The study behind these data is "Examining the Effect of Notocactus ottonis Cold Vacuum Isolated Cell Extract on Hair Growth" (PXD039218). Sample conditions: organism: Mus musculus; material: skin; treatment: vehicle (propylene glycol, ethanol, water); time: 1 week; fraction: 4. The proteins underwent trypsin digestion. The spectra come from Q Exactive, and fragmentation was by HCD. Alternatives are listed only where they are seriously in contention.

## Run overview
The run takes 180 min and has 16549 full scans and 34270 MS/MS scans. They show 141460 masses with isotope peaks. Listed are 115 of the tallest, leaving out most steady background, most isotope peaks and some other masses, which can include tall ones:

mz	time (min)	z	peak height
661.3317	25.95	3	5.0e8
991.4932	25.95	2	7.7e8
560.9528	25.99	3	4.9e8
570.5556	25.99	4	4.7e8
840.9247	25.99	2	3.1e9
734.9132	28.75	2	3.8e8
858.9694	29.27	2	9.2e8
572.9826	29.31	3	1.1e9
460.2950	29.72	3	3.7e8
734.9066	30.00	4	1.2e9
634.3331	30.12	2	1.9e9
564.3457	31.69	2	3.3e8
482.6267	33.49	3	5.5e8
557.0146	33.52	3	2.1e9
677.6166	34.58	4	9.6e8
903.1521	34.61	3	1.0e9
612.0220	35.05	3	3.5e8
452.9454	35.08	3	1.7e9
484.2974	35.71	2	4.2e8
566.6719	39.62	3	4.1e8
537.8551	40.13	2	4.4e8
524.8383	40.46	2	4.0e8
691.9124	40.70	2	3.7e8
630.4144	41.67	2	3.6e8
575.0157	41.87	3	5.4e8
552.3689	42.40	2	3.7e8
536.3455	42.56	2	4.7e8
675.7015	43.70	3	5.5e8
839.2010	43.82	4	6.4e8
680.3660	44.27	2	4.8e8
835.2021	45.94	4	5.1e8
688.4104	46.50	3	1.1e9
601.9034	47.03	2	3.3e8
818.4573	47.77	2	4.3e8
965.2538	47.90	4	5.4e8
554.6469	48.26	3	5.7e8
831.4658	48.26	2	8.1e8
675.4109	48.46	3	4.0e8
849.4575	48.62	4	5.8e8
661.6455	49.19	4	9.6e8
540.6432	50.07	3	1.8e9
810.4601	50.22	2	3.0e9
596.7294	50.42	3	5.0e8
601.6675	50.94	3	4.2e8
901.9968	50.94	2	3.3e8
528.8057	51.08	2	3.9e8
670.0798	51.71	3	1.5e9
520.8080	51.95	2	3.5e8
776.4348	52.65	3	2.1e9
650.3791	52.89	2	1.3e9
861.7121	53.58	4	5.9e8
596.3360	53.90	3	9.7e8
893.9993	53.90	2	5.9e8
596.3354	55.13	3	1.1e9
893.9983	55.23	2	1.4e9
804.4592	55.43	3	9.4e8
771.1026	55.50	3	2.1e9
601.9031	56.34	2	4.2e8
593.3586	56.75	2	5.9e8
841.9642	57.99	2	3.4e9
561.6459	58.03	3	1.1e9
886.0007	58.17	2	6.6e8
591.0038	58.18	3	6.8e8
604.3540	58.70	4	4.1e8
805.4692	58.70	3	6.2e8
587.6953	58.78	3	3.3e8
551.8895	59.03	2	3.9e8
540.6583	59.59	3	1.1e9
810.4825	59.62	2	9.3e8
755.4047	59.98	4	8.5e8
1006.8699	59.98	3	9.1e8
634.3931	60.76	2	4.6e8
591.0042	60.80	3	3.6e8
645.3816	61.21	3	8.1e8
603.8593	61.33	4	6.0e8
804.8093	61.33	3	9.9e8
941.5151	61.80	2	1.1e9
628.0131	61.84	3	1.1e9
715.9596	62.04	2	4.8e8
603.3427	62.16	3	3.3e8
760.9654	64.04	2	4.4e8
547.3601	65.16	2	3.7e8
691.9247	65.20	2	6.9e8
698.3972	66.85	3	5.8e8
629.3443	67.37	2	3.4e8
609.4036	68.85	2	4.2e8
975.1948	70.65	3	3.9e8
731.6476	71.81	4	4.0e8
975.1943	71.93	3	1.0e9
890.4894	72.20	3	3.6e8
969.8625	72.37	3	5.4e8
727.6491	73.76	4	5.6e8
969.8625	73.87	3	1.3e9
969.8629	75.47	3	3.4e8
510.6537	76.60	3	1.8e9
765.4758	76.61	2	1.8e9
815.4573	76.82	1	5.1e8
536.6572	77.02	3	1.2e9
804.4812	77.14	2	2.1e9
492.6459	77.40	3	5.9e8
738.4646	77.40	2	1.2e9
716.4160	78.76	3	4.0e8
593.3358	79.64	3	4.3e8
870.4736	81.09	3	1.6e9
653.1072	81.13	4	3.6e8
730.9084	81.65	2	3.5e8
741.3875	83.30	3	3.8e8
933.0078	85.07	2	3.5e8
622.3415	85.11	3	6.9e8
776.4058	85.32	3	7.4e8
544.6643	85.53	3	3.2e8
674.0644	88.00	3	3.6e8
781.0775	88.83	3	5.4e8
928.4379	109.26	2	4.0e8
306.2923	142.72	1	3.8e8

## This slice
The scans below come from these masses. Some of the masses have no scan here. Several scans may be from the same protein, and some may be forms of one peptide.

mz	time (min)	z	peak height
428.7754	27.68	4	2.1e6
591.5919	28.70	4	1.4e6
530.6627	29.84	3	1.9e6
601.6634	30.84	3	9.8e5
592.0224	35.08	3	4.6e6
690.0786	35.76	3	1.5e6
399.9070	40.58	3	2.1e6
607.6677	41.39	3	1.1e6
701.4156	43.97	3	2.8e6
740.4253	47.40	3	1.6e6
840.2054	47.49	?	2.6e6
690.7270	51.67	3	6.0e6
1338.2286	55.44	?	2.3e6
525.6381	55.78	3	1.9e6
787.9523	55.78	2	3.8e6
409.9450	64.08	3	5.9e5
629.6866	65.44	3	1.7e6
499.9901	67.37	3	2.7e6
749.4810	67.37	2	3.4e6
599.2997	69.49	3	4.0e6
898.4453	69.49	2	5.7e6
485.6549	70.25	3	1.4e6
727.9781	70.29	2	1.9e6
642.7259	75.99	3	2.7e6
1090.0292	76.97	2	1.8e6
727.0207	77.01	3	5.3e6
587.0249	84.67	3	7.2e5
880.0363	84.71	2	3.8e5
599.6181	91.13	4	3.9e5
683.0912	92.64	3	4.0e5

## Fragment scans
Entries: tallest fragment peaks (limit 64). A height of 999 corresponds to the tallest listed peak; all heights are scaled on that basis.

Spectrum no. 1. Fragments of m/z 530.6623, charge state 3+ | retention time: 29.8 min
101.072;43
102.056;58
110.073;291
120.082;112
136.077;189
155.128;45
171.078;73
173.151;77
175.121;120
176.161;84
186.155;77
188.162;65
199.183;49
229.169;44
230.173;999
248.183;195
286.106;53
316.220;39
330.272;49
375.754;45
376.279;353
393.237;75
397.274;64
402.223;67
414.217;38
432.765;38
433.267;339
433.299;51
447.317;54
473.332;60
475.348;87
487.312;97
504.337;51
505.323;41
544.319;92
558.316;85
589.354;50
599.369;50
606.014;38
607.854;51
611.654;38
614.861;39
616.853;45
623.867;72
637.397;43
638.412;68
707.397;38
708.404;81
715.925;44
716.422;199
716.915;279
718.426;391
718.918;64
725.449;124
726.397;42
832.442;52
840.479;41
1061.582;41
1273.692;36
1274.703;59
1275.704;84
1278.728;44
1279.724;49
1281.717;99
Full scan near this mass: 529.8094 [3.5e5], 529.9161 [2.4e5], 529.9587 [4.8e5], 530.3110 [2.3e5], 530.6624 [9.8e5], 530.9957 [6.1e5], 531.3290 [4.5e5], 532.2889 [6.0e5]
Putative peptide: (tmt)-YK(tmt)DSYVK(tmt) [almost certain, 99%]
From: Nebulin (Neb, A0A571BF58, Mus musculus)
Explained peaks: 376.279 is y1, 475.348 is y2, 638.412 is y3, 725.449 is y4, 840.479 is y5, 599.369 is y6^2+, 393.237 is b1, 375.754 is b2^2+, 433.267 is b3^2+, 558.316 is b5^2+, 607.854 is b6^2+, 136.077 is imm(Y), 230.173 is tag ion

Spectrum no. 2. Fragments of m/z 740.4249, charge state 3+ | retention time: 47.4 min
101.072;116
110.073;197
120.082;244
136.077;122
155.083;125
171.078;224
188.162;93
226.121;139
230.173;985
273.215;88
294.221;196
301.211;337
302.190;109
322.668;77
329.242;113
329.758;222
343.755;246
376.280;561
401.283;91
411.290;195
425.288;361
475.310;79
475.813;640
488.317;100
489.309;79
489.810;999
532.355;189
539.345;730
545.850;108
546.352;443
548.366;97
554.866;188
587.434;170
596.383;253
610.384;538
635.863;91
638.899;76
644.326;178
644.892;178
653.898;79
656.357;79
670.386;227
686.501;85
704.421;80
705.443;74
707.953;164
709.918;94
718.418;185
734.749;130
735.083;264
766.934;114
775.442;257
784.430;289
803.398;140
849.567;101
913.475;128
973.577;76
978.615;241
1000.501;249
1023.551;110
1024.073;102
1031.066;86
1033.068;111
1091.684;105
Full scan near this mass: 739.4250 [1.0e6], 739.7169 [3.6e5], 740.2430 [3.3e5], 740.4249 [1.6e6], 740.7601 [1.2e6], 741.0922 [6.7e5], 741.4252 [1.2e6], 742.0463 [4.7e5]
Putative peptide: (tmt)-K(tmt)VYELQSENMYK(tmt) [almost certain, 99%]
From: Nebulin (Neb, A0A571BF58, Mus musculus)
Explained peaks: 376.280 is y1, 539.345 is y2, 670.386 is y3, 784.430 is y4, 913.475 is y5, 1000.501 is y6, 587.434 is b1, 294.221 is b1^2+, 686.501 is b2, 343.755 is b2^2+, 849.567 is b3, 425.288 is b3^2+, 978.615 is b4, 489.810 is b4^2+, 546.352 is b5^2+, 610.384 is b6^2+, 653.898 is b7^2+, 718.418 is b8^2+, 775.442 is b9^2+, 644.892 is b7-H2O^2+, 766.934 is b9-NH3^2+, 734.749 is precursor-NH3^3+, 101.072 is imm(Q), 136.077 is imm(Y), 230.173 is tag ion, 735.083 is precursor-NH3^3+ 13C

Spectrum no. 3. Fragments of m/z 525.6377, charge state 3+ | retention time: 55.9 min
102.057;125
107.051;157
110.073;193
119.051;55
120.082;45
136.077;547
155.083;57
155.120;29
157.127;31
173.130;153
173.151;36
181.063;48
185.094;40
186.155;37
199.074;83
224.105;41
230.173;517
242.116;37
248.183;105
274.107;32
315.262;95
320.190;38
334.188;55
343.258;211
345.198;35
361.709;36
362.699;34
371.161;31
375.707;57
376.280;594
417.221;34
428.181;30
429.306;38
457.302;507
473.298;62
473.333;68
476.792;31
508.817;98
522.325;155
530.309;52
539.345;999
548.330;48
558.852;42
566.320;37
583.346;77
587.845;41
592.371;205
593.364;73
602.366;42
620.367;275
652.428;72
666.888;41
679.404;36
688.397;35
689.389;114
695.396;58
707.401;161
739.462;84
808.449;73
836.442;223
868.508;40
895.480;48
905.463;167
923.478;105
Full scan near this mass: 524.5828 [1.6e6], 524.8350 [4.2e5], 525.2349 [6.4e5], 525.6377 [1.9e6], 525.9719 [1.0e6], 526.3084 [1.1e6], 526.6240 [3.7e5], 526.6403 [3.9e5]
Putative peptide: (tmt)-INYSESLYK(tmt) [almost certain, 99%]
From: Nebulin (Neb, A0A571BF58, Mus musculus)
Explained peaks: 376.280 is y1, 539.345 is y2, 652.428 is y3, 739.462 is y4, 868.508 is y5, 343.258 is b1, 457.302 is b2, 620.367 is b3, 707.401 is b4, 836.442 is b5, 923.478 is b6, 689.389 is b4-H2O, 905.463 is b6-H2O, 315.262 is a1, 429.306 is a2, 592.371 is a3, 679.404 is a4, 808.449 is a5, 895.480 is a6, 102.057 is imm(E), 136.077 is imm(Y), 230.173 is tag ion

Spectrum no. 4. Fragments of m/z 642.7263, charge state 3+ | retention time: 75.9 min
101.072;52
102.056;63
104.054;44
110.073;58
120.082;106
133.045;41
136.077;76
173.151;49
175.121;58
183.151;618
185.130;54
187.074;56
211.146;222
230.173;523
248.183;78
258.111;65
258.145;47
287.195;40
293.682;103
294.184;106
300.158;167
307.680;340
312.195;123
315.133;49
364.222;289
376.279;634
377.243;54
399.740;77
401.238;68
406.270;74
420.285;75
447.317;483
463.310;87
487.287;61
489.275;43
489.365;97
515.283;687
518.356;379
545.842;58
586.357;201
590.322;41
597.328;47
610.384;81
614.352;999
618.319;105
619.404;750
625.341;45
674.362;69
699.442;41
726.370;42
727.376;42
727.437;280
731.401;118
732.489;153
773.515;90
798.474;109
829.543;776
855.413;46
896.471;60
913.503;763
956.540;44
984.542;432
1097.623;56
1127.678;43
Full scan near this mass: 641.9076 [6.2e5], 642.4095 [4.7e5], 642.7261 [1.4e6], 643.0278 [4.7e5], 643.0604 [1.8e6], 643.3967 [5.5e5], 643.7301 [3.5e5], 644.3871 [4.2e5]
Putative peptide: (tmt)-GNNVLADAIPITAAK(tmt) [almost certain, 99%]
From: Nebulin (Neb, A0A571BF58, Mus musculus)
Explained peaks: 376.279 is y1, 447.317 is y2, 518.356 is y3, 619.404 is y4, 732.489 is y5, 829.543 is y6, 287.195 is b1, 401.238 is b2, 515.283 is b3, 614.352 is b4, 727.437 is b5, 798.474 is b6, 913.503 is b7, 984.542 is b8, 1097.623 is b9, 406.270 is y6-H2O^2+, 597.328 is b4-NH3, 896.471 is b7-NH3, 487.287 is a3, 586.357 is a4, 699.442 is a5, 956.540 is a8, 183.151 is int IP-CO, 185.130 is int LA, 187.074 is int AD, 211.146 is int IP, 258.111 is int ADA, 294.184 is int PIT-H2O, 300.158 is int LAD, 312.195 is int PIT, 230.173 is tag ion

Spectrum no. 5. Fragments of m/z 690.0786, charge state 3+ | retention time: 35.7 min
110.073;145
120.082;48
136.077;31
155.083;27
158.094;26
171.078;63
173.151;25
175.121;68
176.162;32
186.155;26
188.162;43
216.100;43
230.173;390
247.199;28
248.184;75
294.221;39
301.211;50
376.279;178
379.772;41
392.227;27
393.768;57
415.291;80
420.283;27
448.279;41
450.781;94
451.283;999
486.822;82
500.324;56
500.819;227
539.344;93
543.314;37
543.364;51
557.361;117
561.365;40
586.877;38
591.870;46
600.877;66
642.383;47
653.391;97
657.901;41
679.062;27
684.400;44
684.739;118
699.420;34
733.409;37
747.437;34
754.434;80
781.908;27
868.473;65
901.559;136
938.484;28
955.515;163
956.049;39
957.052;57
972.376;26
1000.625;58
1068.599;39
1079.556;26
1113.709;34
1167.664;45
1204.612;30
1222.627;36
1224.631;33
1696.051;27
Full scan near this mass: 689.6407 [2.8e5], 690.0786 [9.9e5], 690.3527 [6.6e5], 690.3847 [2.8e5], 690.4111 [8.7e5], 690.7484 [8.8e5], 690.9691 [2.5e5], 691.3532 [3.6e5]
Putative peptide: (tmt)-K(tmt)AQDVISNTNYK(tmt) [almost certain, 99%]
From: Nebulin (Neb, A0A571BF58, Mus musculus)
Explained peaks: 376.279 is y1, 539.344 is y2, 653.391 is y3, 754.434 is y4, 868.473 is y5, 955.515 is y6, 1068.599 is y7, 1167.664 is y8, 294.221 is b1^2+, 393.768 is b3^2+, 901.559 is b4, 451.283 is b4^2+, 1000.625 is b5, 500.819 is b5^2+, 1113.709 is b6, 557.361 is b6^2+, 600.877 is b7^2+, 657.901 is b8^2+, 938.484 is y6-NH3, 591.870 is b7-H2O^2+, 699.420 is b9-H2O^2+, 684.400 is precursor-NH3^3+, 216.100 is int NT, 136.077 is imm(Y), 230.173 is tag ion

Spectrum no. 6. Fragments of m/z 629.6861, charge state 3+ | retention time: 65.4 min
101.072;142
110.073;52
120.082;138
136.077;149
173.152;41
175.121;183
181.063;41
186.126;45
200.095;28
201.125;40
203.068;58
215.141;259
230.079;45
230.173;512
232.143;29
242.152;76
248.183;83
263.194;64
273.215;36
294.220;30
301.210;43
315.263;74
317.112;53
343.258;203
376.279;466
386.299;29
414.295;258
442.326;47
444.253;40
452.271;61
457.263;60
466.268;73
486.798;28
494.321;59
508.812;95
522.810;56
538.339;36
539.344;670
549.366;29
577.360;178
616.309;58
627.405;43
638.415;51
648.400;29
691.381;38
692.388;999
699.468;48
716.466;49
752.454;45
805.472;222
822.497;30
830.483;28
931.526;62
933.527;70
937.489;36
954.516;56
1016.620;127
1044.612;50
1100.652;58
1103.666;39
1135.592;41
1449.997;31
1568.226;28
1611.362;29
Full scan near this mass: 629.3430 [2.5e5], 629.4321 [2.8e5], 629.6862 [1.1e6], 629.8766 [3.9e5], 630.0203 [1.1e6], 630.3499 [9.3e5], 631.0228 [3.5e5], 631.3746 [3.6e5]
Putative peptide: (tmt)-IAYDLQSDNVYK(tmt) [almost certain, 99%]
From: Nebulin (Neb, A0A571BF58, Mus musculus)
Explained peaks: 376.279 is y1, 539.344 is y2, 638.415 is y3, 752.454 is y4, 954.516 is y6, 343.258 is b1, 414.295 is b2, 577.360 is b3, 692.388 is b4, 805.472 is b5, 933.527 is b6, 1135.592 is b8, 937.489 is y6-NH3, 315.263 is a1, 386.299 is a2, 549.366 is a3, 203.068 is int SD, 230.079 is int DN, 242.152 is int LQ, 317.112 is int SDN, 101.072 is imm(Q), 136.077 is imm(Y), 230.173 is tag ion

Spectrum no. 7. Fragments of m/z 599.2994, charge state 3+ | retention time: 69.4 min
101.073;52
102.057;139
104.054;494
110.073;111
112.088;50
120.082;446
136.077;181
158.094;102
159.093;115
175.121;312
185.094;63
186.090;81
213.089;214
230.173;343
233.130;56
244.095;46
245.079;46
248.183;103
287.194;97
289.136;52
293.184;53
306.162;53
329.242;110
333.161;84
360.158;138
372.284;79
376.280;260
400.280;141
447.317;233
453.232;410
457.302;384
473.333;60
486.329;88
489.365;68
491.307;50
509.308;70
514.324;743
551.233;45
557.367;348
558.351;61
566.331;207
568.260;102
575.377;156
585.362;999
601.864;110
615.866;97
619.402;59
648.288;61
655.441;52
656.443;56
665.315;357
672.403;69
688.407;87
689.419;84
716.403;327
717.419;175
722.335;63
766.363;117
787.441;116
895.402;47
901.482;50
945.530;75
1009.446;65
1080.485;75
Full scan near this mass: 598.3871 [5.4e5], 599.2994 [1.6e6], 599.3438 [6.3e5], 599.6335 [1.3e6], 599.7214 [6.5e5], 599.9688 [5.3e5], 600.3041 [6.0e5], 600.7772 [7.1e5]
Putative peptide: (tmt)-GLNAMANETPDFMR [almost certain, 99%]
From: Nebulin (Neb, A0A571BF58, Mus musculus)
Explained peaks: 175.121 is y1, 306.162 is y2, 453.232 is y3, 568.260 is y4, 665.315 is y5, 333.161 is y5^2+, 766.363 is y6, 895.402 is y7, 1009.446 is y8, 1080.485 is y9, 287.194 is b1, 400.280 is b2, 514.324 is b3, 585.362 is b4, 716.403 is b5, 787.441 is b6, 901.482 is b7, 158.094 is y1-NH3, 289.136 is y2-NH3, 551.233 is y4-NH3, 648.288 is y5-NH3, 372.284 is a2, 486.329 is a3, 557.367 is a4, 688.407 is a5, 185.094 is int PD-CO, 186.090 is int NA, 213.089 is int PD, 244.095 is int NE, 360.158 is int PDF, 102.057 is imm(E), 104.054 is imm(M), 112.088 is imm(R-NH3), 120.082 is imm(F), 230.173 is tag ion

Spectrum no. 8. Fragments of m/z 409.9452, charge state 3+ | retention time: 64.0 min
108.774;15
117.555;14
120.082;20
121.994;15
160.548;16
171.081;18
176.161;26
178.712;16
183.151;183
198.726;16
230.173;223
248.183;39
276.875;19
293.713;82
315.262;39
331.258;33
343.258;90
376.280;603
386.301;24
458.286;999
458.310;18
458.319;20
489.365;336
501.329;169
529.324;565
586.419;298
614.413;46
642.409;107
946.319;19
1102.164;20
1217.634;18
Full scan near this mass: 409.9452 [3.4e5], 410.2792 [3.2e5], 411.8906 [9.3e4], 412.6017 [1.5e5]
Putative peptide: (tmt)-IDAIPIK(tmt) [about even, 50%] or (tmt)-LDAIPIK(tmt) [about even, 50%]
Mass alone cannot separate the I and L versions.
From: Nebulin (Neb, A0A571BF58, Mus musculus)
Explained peaks for the first candidate: 376.280 is y1, 489.365 is y2, 586.419 is y3, 293.713 is y3^2+, 343.258 is b1, 458.286 is b2, 529.324 is b3, 642.409 is b4, 315.262 is a1, 501.329 is a3, 614.413 is precursor^2+, 230.173 is tag ion

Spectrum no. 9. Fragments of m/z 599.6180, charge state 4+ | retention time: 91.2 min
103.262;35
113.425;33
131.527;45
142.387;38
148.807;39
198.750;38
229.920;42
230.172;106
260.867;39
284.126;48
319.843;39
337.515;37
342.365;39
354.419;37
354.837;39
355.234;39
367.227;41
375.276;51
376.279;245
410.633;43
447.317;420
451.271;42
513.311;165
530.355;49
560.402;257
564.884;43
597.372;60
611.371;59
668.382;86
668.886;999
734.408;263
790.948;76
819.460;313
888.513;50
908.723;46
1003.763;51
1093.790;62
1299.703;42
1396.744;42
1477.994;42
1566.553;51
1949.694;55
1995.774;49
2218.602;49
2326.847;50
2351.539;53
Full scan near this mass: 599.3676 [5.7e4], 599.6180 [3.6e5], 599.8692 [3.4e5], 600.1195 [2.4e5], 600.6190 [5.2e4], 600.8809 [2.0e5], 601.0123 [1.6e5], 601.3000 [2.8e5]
Putative peptide: (tmt)-TK(tmt)YSSPVDMLGVVLAK(tmt) [almost certain, 99%]
From: Nebulin (Neb, A0A571BF58, Mus musculus)
Explained peaks: 376.279 is y1, 447.317 is y2, 560.402 is y3, 513.311 is b5^2+, 611.371 is b7^2+, 668.886 is b8^2+, 734.408 is b9^2+, 790.948 is b10^2+, 819.460 is b11^2+, 230.172 is tag ion

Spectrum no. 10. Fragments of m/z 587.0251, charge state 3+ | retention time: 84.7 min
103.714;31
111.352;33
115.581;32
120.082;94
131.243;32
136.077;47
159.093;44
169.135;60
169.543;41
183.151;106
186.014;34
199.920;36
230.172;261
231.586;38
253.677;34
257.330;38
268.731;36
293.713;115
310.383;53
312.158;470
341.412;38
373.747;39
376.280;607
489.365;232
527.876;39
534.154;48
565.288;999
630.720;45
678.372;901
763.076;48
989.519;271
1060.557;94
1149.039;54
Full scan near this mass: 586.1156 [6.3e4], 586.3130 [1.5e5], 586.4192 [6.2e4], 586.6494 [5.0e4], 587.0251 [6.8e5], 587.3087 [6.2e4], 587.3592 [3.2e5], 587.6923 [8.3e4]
Putative peptide: (tmt)-GYDLPVDAIPIK(tmt) [almost certain, 99%]
From: Nebulin (Neb, A0A571BF58, Mus musculus)
Explained peaks: 376.280 is y1, 489.365 is y2, 293.713 is y3^2+, 565.288 is b3, 678.372 is b4, 989.519 is b7, 1060.557 is b8, 312.158 is int PVD, 136.077 is imm(Y), 230.172 is tag ion

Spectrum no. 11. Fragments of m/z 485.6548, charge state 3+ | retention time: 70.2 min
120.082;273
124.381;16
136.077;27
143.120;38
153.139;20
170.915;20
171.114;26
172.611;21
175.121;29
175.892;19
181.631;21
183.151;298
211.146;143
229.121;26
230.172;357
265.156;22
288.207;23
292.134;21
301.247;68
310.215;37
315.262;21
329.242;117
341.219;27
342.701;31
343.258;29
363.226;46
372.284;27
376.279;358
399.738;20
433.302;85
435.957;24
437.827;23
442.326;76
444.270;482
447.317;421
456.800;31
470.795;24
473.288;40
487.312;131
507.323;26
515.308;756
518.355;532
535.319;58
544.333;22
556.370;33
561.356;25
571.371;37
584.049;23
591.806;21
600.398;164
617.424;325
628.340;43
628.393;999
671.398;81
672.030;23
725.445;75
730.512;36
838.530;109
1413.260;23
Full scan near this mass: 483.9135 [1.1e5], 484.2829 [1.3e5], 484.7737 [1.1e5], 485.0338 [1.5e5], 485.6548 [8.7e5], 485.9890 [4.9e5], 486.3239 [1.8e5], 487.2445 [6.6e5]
Putative peptide: (tmt)-VDAIPIVAAK(tmt) [almost certain, 99%]
From: Nebulin (Neb, A0A571BF58, Mus musculus)
Explained peaks: 376.279 is y1, 447.317 is y2, 518.355 is y3, 617.424 is y4, 730.512 is y5, 329.242 is b1, 444.270 is b2, 515.308 is b3, 628.393 is b4, 725.445 is b5, 838.530 is b6, 600.398 is y4-NH3, 301.247 is a1, 487.312 is a3, 143.120 is int VA-CO, 171.114 is int VA, 183.151 is int IP-CO, 211.146 is int IP, 310.215 is int PIV, 230.172 is tag ion

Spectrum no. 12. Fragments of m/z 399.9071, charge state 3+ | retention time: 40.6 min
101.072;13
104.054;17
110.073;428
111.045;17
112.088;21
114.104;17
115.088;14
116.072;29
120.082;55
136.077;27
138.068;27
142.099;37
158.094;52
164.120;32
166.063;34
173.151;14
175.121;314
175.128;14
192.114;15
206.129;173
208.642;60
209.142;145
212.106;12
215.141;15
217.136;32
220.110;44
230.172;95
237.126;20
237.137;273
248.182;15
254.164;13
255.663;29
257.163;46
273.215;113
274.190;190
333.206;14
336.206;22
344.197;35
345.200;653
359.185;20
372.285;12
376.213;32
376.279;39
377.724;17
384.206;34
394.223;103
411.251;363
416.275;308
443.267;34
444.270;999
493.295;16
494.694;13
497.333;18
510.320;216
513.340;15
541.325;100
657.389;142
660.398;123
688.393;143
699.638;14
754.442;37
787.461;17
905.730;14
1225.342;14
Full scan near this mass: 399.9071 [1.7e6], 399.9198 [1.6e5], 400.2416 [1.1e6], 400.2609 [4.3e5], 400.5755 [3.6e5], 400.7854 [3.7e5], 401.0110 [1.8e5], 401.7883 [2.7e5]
Putative peptide: (tmt)-DVPFVHVR [almost certain, 99%]
From: Nebulin (Neb, A0A571BF58, Mus musculus)
Explained peaks: 175.121 is y1, 274.190 is y2, 411.251 is y3, 206.129 is y3^2+, 510.320 is y4, 255.663 is y4^2+, 657.389 is y5, 754.442 is y6, 377.724 is y6^2+, 345.200 is b1, 444.270 is b2, 541.325 is b3, 688.393 is b4, 787.461 is b5, 158.094 is y1-NH3, 257.163 is y2-NH3, 493.295 is y4-NH3, 416.275 is a2, 660.398 is a4, 209.142 is int VH-CO, 237.137 is int VH, 336.206 is int VHV, 384.206 is int FVH, 443.267 is int VPFV, 110.073 is imm(H), 112.088 is imm(R-NH3), 120.082 is imm(F), 230.172 is tag ion

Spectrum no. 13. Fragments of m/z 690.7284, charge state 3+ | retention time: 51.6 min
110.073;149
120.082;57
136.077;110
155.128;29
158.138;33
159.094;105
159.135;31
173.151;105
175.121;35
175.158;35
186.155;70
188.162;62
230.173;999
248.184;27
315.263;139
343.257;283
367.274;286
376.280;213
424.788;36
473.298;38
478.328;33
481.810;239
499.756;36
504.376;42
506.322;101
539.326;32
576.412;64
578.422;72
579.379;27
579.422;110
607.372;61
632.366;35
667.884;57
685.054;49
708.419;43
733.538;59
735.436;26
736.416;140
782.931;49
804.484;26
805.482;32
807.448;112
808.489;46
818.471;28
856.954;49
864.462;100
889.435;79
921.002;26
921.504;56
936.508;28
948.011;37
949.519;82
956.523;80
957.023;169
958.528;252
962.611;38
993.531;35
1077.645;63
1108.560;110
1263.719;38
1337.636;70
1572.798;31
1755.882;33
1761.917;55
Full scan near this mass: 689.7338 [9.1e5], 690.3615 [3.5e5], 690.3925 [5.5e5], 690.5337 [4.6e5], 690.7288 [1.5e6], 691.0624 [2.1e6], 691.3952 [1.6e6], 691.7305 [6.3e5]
Putative peptide: (tmt)-LYTEAWDNDK(tmt)K(tmt) [almost certain, 99%]
From: Nebulin (Neb, A0A571BF58, Mus musculus)
Explained peaks: 376.280 is y1, 733.538 is y2, 367.274 is y2^2+, 424.788 is y3^2+, 962.611 is y4, 481.810 is y4^2+, 1077.645 is y5, 539.326 is y5^2+, 1263.719 is y6, 632.366 is y6^2+, 667.884 is y7^2+, 782.931 is y9^2+, 864.462 is y10^2+, 343.257 is b1, 506.322 is b2, 607.372 is b3, 736.416 is b4, 807.448 is b5, 993.531 is b6, 1108.560 is b7, 1337.636 is b9, 473.298 is y4-NH3^2+, 315.263 is a1, 478.328 is a2, 579.379 is a3, 708.419 is a4, 685.054 is precursor-NH3^3+, 136.077 is imm(Y), 159.094 is imm(W), 230.173 is tag ion

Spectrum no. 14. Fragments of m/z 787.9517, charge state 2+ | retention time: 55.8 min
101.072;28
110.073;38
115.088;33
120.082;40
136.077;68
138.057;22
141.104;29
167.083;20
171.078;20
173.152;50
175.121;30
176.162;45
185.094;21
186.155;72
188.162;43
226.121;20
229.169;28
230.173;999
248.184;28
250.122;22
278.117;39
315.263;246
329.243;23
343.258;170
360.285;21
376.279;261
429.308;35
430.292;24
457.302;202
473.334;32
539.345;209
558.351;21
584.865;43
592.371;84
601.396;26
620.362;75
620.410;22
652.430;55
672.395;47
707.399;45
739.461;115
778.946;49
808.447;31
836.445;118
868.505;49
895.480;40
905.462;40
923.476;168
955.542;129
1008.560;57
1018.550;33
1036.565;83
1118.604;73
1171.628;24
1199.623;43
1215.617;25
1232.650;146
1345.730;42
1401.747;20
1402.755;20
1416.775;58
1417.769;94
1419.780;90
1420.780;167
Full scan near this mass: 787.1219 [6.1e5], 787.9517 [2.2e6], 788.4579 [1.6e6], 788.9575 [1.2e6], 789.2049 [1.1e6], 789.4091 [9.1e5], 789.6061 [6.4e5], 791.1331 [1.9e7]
The same neutral mass as scan 3, in a different charge state and at about the same time. Shared peaks include scan 3's b4, b5, b6, y1, y2, y3, y4 and y5.
Putative peptide: (tmt)-INYSESLYK(tmt) [almost certain, 99%]
From: Nebulin (Neb, A0A571BF58, Mus musculus)
Explained peaks: 376.279 is y1, 539.345 is y2, 652.430 is y3, 739.461 is y4, 868.505 is y5, 955.542 is y6, 1118.604 is y7, 1232.650 is y8, 343.258 is b1, 457.302 is b2, 620.362 is b3, 707.399 is b4, 836.445 is b5, 923.476 is b6, 1036.565 is b7, 1199.623 is b8, 1215.617 is y8-NH3, 905.462 is b6-H2O, 1018.550 is b7-H2O, 315.263 is a1, 429.308 is a2, 592.371 is a3, 808.447 is a5, 895.480 is a6, 1008.560 is a7, 1171.628 is a8, 778.946 is precursor-H2O^2+, 250.122 is int NY-CO, 278.117 is int NY, 136.077 is imm(Y), 230.173 is tag ion

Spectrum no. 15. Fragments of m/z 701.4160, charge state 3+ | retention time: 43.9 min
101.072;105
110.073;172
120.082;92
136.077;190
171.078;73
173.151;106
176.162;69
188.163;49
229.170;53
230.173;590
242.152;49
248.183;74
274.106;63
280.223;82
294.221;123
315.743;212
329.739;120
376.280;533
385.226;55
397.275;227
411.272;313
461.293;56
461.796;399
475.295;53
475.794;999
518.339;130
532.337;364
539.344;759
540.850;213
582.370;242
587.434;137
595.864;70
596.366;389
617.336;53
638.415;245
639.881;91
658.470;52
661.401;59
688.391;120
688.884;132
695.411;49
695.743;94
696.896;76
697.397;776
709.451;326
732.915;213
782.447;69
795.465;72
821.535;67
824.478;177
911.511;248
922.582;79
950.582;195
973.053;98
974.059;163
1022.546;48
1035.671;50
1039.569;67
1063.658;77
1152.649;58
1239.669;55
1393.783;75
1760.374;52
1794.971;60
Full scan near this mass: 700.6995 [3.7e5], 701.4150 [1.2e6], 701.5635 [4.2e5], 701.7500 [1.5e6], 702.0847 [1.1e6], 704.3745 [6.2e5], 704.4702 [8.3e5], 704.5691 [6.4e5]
Putative peptide: (tmt)-K(tmt)AYELQSDAVYK(tmt) [almost certain, 99%]
From: Nebulin (Neb, A0A571BF58, Mus musculus)
Explained peaks: 376.280 is y1, 539.344 is y2, 638.415 is y3, 709.451 is y4, 824.478 is y5, 911.511 is y6, 1039.569 is y7, 1152.649 is y8, 587.434 is b1, 294.221 is b1^2+, 658.470 is b2, 329.739 is b2^2+, 821.535 is b3, 411.272 is b3^2+, 950.582 is b4, 475.794 is b4^2+, 1063.658 is b5, 532.337 is b5^2+, 596.366 is b6^2+, 639.881 is b7^2+, 1393.783 is b8, 697.397 is b8^2+, 732.915 is b9^2+, 782.447 is b10^2+, 1022.546 is y7-NH3, 688.391 is b8-H2O^2+, 688.884 is b8-NH3^2+, 922.582 is a4, 1035.671 is a5, 695.411 is precursor-H2O^3+, 695.743 is precursor-NH3^3+, 242.152 is int LQ, 274.106 is int SDA, 101.072 is imm(Q), 136.077 is imm(Y), 230.173 is tag ion

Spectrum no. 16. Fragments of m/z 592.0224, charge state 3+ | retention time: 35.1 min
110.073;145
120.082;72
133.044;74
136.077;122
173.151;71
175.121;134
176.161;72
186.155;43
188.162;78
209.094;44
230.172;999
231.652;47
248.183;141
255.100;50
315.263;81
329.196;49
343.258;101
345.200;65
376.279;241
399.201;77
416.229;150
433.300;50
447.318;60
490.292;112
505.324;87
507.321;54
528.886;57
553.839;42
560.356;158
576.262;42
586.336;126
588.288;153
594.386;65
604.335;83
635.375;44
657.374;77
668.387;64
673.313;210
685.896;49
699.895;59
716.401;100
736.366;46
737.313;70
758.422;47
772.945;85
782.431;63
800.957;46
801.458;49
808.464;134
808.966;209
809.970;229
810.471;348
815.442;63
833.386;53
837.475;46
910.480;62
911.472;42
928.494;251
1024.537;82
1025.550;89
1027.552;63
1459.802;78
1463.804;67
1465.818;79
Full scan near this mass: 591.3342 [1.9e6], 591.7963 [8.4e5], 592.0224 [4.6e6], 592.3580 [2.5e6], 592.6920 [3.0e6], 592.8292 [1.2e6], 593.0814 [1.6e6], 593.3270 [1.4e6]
Putative peptide: (tmt)-LYK(tmt)ENYEK(tmt) [almost certain, 99%]
From: Nebulin (Neb, A0A571BF58, Mus musculus)
Explained peaks: 376.279 is y1, 505.324 is y2, 668.387 is y3, 782.431 is y4, 911.472 is y5, 716.401 is y7^2+, 343.258 is b1, 553.839 is b5^2+, 635.375 is b6^2+, 699.895 is b7^2+, 315.263 is a1, 136.077 is imm(Y), 230.172 is tag ion

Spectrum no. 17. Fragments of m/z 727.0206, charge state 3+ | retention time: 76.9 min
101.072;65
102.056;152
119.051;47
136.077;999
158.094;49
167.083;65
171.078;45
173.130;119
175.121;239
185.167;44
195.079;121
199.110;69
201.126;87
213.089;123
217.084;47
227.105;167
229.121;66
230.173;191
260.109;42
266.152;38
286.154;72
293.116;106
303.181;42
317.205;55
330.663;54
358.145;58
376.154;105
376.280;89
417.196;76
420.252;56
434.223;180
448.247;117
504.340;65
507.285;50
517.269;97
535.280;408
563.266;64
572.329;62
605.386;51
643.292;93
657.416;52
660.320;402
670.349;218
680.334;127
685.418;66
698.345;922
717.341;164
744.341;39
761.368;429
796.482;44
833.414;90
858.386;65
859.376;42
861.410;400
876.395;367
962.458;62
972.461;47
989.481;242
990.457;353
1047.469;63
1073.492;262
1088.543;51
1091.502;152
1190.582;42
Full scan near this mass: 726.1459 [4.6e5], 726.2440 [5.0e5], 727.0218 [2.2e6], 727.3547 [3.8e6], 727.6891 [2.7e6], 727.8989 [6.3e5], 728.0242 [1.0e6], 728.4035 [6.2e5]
Putative peptide: (tmt)-SMSYYETVLDTPEMQR [almost certain, 99%]
From: Nebulin (Neb, A0A571BF58, Mus musculus)
Explained peaks: 175.121 is y1, 303.181 is y2, 434.223 is y3, 563.266 is y4, 660.320 is y5, 330.663 is y5^2+, 761.368 is y6, 876.395 is y7, 989.481 is y8, 1088.543 is y9, 317.205 is b1, 448.247 is b2, 535.280 is b3, 698.345 is b4, 861.410 is b5, 990.457 is b6, 1091.502 is b7, 1190.582 is b8, 158.094 is y1-NH3, 286.154 is y2-NH3, 417.196 is y3-NH3, 643.292 is y5-NH3, 744.341 is y6-NH3, 858.386 is y7-H2O, 859.376 is y7-NH3, 972.461 is y8-NH3, 517.269 is b3-H2O, 680.334 is b4-H2O, 1073.492 is b7-H2O, 420.252 is a2, 507.285 is a3, 670.349 is a4, 833.414 is a5, 962.458 is a6, 173.130 is int TV-CO, 199.110 is int TP, 201.126 is int TV, 217.084 is int DT, 227.105 is int PE, 229.121 is int LD, 260.109 is int MQ, 293.116 is int YE, 358.145 is int PEM, 101.072 is imm(Q), 102.056 is imm(E), 136.077 is imm(Y), 230.173 is tag ion

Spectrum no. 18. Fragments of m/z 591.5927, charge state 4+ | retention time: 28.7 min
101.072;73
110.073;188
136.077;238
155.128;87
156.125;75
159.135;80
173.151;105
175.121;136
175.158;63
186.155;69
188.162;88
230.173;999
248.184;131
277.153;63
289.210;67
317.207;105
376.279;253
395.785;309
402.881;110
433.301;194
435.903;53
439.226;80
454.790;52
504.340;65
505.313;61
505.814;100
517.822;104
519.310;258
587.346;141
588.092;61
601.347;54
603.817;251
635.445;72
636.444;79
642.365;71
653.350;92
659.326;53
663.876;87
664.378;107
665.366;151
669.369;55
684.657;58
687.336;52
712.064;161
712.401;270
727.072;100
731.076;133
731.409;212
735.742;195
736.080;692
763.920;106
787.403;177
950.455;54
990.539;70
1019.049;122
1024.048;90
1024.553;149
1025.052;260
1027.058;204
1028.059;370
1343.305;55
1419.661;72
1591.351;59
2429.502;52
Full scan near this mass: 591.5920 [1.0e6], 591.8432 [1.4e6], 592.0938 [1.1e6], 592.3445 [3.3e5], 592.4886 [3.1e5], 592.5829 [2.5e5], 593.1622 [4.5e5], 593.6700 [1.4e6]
Putative peptide: (tmt)-SYK(tmt)AEYEEDK(tmt)GK(tmt) [almost certain, 99%]
From: Nebulin (Neb, A0A571BF58, Mus musculus)
Explained peaks: 376.279 is y1, 433.301 is y2, 395.785 is y3^2+, 517.822 is y5^2+, 663.876 is y7^2+, 763.920 is y9^2+, 317.207 is b1, 454.790 is b4^2+, 519.310 is b5^2+, 665.366 is b7^2+, 787.403 is b9^2+, 289.210 is a1, 136.077 is imm(Y), 230.173 is tag ion, 664.378 is y7^2+ 13C

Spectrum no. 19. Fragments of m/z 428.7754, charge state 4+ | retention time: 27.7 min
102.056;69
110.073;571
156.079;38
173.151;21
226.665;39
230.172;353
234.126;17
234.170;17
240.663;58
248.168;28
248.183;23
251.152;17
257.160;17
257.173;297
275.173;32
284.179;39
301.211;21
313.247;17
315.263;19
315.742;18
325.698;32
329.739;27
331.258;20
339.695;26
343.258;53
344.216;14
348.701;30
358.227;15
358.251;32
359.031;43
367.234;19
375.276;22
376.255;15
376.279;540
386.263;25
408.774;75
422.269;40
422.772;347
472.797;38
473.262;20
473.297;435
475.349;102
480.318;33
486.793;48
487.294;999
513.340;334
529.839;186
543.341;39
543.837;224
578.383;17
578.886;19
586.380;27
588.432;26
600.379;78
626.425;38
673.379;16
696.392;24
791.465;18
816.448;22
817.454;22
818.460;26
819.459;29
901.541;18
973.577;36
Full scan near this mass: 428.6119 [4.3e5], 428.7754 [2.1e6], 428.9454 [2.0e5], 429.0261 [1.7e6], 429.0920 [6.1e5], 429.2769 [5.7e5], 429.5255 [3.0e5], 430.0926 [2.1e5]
Putative peptide: (tmt)-AK(tmt)GEEILHK(tmt) [almost certain, 99%]
From: Nebulin (Neb, A0A571BF58, Mus musculus)
Explained peaks: 376.279 is y1, 513.340 is y2, 257.173 is y2^2+, 626.425 is y3, 301.211 is b1, 329.739 is b2^2+, 358.251 is b3^2+, 422.772 is b4^2+, 973.577 is b5, 487.294 is b5^2+, 543.837 is b6^2+, 600.379 is b7^2+, 251.152 is int LH, 673.379 is int K(tmt)GEE, 102.056 is imm(E), 110.073 is imm(H), 230.172 is tag ion

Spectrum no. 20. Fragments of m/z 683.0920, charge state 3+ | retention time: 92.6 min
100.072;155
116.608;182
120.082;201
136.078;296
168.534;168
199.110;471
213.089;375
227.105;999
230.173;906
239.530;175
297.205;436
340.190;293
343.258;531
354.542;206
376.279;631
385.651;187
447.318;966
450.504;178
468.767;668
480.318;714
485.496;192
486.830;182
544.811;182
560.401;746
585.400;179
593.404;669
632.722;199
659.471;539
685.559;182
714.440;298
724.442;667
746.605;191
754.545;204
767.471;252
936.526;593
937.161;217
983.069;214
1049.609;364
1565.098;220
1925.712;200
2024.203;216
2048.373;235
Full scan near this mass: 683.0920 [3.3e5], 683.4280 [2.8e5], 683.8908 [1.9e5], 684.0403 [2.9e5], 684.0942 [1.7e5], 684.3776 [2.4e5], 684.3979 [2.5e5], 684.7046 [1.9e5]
Putative peptide: (tmt)-IHIMPDIPEIVLAK(tmt) [almost certain, 99%]
From: Nebulin (Neb, A0A571BF58, Mus musculus)
Explained peaks: 376.279 is y1, 447.318 is y2, 560.401 is y3, 659.471 is y4, 343.258 is b1, 480.318 is b2, 593.404 is b3, 297.205 is b3^2+, 724.442 is b4, 936.526 is b6, 468.767 is b6^2+, 1049.609 is b7, 199.110 is int PE-CO, 213.089 is int PD, 227.105 is int PE, 340.190 is int IPE, 230.173 is tag ion

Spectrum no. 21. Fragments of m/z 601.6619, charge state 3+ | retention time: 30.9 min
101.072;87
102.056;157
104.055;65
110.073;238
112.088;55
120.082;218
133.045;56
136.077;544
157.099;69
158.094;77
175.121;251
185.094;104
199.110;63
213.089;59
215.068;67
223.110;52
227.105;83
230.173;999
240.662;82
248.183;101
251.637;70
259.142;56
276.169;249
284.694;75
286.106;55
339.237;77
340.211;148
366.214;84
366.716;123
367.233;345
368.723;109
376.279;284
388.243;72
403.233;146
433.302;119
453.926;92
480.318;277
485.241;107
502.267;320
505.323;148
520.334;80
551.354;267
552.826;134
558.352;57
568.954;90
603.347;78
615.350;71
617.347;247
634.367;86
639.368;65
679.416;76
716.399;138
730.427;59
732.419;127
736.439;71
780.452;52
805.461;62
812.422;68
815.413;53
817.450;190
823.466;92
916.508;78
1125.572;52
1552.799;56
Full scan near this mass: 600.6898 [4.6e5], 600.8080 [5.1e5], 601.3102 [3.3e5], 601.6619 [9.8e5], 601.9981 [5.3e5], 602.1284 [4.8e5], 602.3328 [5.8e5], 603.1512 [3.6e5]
Putative peptide: (tmt)-HLAQGSYTTLPETR [almost certain, 99%]
From: Nebulin (Neb, A0A571BF58, Mus musculus)
Explained peaks: 175.121 is y1, 276.169 is y2, 502.267 is y4, 251.637 is y4^2+, 615.350 is y5, 716.399 is y6, 817.450 is y7, 367.233 is b1, 480.318 is b2, 240.662 is b2^2+, 551.354 is b3, 679.416 is b4, 340.211 is b4^2+, 736.439 is b5, 368.723 is b5^2+, 823.466 is b6, 158.094 is y1-NH3, 259.142 is y2-NH3, 485.241 is y4-NH3, 805.461 is b6-H2O, 403.233 is b6-H2O^2+, 339.237 is a1, 199.110 is int PE-CO, 227.105 is int PE, 101.072 is imm(Q), 102.056 is imm(E), 110.073 is imm(H), 112.088 is imm(R-NH3), 136.077 is imm(Y), 230.173 is tag ion

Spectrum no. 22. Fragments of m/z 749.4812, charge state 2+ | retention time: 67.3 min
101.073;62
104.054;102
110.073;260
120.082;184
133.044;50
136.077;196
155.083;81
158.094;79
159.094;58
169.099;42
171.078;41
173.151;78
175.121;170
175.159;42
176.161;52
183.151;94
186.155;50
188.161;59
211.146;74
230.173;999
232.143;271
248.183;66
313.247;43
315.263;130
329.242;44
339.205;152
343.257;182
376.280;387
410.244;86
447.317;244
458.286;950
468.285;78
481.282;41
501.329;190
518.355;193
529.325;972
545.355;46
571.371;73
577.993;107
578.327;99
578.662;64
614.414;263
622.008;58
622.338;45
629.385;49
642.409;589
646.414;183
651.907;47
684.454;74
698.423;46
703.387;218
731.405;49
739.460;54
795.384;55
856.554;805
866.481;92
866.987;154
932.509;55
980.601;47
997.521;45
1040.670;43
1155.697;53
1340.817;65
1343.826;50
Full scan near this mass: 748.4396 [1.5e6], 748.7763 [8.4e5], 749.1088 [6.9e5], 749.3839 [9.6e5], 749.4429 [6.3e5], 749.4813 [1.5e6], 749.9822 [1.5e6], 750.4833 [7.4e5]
Putative peptide: (tmt)-LDAIPIQAAK(tmt) [almost certain, 99%]
From: Nebulin (Neb, A0A571BF58, Mus musculus)
Explained peaks: 376.280 is y1, 447.317 is y2, 518.355 is y3, 646.414 is y4, 856.554 is y6, 1040.670 is y8, 1155.697 is y9, 343.257 is b1, 458.286 is b2, 529.325 is b3, 642.409 is b4, 739.460 is b5, 980.601 is b7, 629.385 is y4-NH3, 315.263 is a1, 501.329 is a3, 614.414 is a4, 183.151 is int IP-CO, 211.146 is int IP, 339.205 is int PIQ, 410.244 is int PIQA, 481.282 is int PIQAA, 101.073 is imm(Q), 230.173 is tag ion

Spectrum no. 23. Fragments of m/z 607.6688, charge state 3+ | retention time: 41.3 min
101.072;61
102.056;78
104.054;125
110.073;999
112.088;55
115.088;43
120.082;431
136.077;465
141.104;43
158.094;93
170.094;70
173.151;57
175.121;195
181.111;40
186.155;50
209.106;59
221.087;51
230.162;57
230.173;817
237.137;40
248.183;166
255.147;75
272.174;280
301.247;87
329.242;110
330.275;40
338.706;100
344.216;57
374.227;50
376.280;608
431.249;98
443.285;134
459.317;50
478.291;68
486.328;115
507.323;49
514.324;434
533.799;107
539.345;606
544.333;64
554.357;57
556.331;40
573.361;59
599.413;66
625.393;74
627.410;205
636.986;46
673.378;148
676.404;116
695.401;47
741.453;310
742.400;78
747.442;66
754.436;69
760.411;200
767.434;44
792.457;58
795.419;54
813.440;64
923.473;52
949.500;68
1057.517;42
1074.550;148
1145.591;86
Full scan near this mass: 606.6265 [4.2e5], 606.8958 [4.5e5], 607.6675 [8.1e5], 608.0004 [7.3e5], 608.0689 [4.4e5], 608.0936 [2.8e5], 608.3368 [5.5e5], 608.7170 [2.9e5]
Putative peptide: (tmt)-VNAINMSDAHYK(tmt) [almost certain, 99%]
From: Nebulin (Neb, A0A571BF58, Mus musculus)
Explained peaks: 376.280 is y1, 539.345 is y2, 676.404 is y3, 338.706 is y3^2+, 747.442 is y4, 374.227 is y4^2+, 949.500 is y6, 329.242 is b1, 443.285 is b2, 514.324 is b3, 627.410 is b4, 741.453 is b5, 1074.550 is b8, 1145.591 is b9, 301.247 is a1, 486.328 is a3, 599.413 is a4, 181.111 is int AH-CO, 209.106 is int AH, 104.054 is imm(M), 110.073 is imm(H), 136.077 is imm(Y), 230.173 is tag ion

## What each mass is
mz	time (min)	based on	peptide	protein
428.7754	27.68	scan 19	(tmt)-AK(tmt)GEEILHK(tmt)	Neb
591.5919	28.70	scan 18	(tmt)-SYK(tmt)AEYEEDK(tmt)GK(tmt)	Neb
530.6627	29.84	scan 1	(tmt)-YK(tmt)DSYVK(tmt)	Neb
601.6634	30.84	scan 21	(tmt)-HLAQGSYTTLPETR	Neb
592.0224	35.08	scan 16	(tmt)-LYK(tmt)ENYEK(tmt)	Neb
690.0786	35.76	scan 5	(tmt)-K(tmt)AQDVISNTNYK(tmt)	Neb
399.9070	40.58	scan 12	(tmt)-DVPFVHVR	Neb
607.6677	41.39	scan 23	(tmt)-VNAINMSDAHYK(tmt)	Neb
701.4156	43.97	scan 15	(tmt)-K(tmt)AYELQSDAVYK(tmt)	Neb
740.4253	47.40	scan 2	(tmt)-K(tmt)VYELQSENMYK(tmt)	Neb
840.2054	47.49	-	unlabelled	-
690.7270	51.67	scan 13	(tmt)-LYTEAWDNDK(tmt)K(tmt)	Neb
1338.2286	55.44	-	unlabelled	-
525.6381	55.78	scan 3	(tmt)-INYSESLYK(tmt)	Neb
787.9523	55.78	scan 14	(tmt)-INYSESLYK(tmt)	Neb
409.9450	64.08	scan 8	(tmt)-IDAIPIK(tmt) (I or L uncertain)	Neb
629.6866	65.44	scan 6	(tmt)-IAYDLQSDNVYK(tmt)	Neb
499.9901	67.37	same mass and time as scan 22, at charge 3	(tmt)-LDAIPIQAAK(tmt)	Neb
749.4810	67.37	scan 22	(tmt)-LDAIPIQAAK(tmt)	Neb
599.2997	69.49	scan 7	(tmt)-GLNAMANETPDFMR	Neb
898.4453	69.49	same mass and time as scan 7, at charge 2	(tmt)-GLNAMANETPDFMR	Neb
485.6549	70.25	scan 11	(tmt)-VDAIPIVAAK(tmt)	Neb
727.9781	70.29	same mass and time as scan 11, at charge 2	(tmt)-VDAIPIVAAK(tmt)	Neb
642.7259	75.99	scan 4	(tmt)-GNNVLADAIPITAAK(tmt)	Neb
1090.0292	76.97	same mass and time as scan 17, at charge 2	(tmt)-SMSYYETVLDTPEMQR	Neb
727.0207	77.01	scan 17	(tmt)-SMSYYETVLDTPEMQR	Neb
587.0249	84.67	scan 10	(tmt)-GYDLPVDAIPIK(tmt)	Neb
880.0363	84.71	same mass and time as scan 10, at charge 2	(tmt)-GYDLPVDAIPIK(tmt)	Neb
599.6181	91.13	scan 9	(tmt)-TK(tmt)YSSPVDMLGVVLAK(tmt)	Neb
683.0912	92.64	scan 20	(tmt)-IHIMPDIPEIVLAK(tmt)	Neb

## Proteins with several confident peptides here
- Scans 1, 2, 3, 4, 5, 6, 7, 8, 9, 10, 11, 12, 13, 14, 15, 16, 17, 18, 19, 20, 21, 22 and 23: 22 peptides of Nebulin (Neb, A0A571BF58, Mus musculus). These scans cover residues 381-388, 664-670, 699-710, 1014-1022, 1063-1069, 1146-1157, 1302-1316, 1525-1536, 1999-2012, 2397-2408, 2521-2532, 2593-2608, 3232-3240, 3255-3264, 3689-3699, 4712-4721, 4826-4837, 5068-5079, 5727-5734, 6418-6431, 6782-6795 and 6850-6865 of its 7523 residues.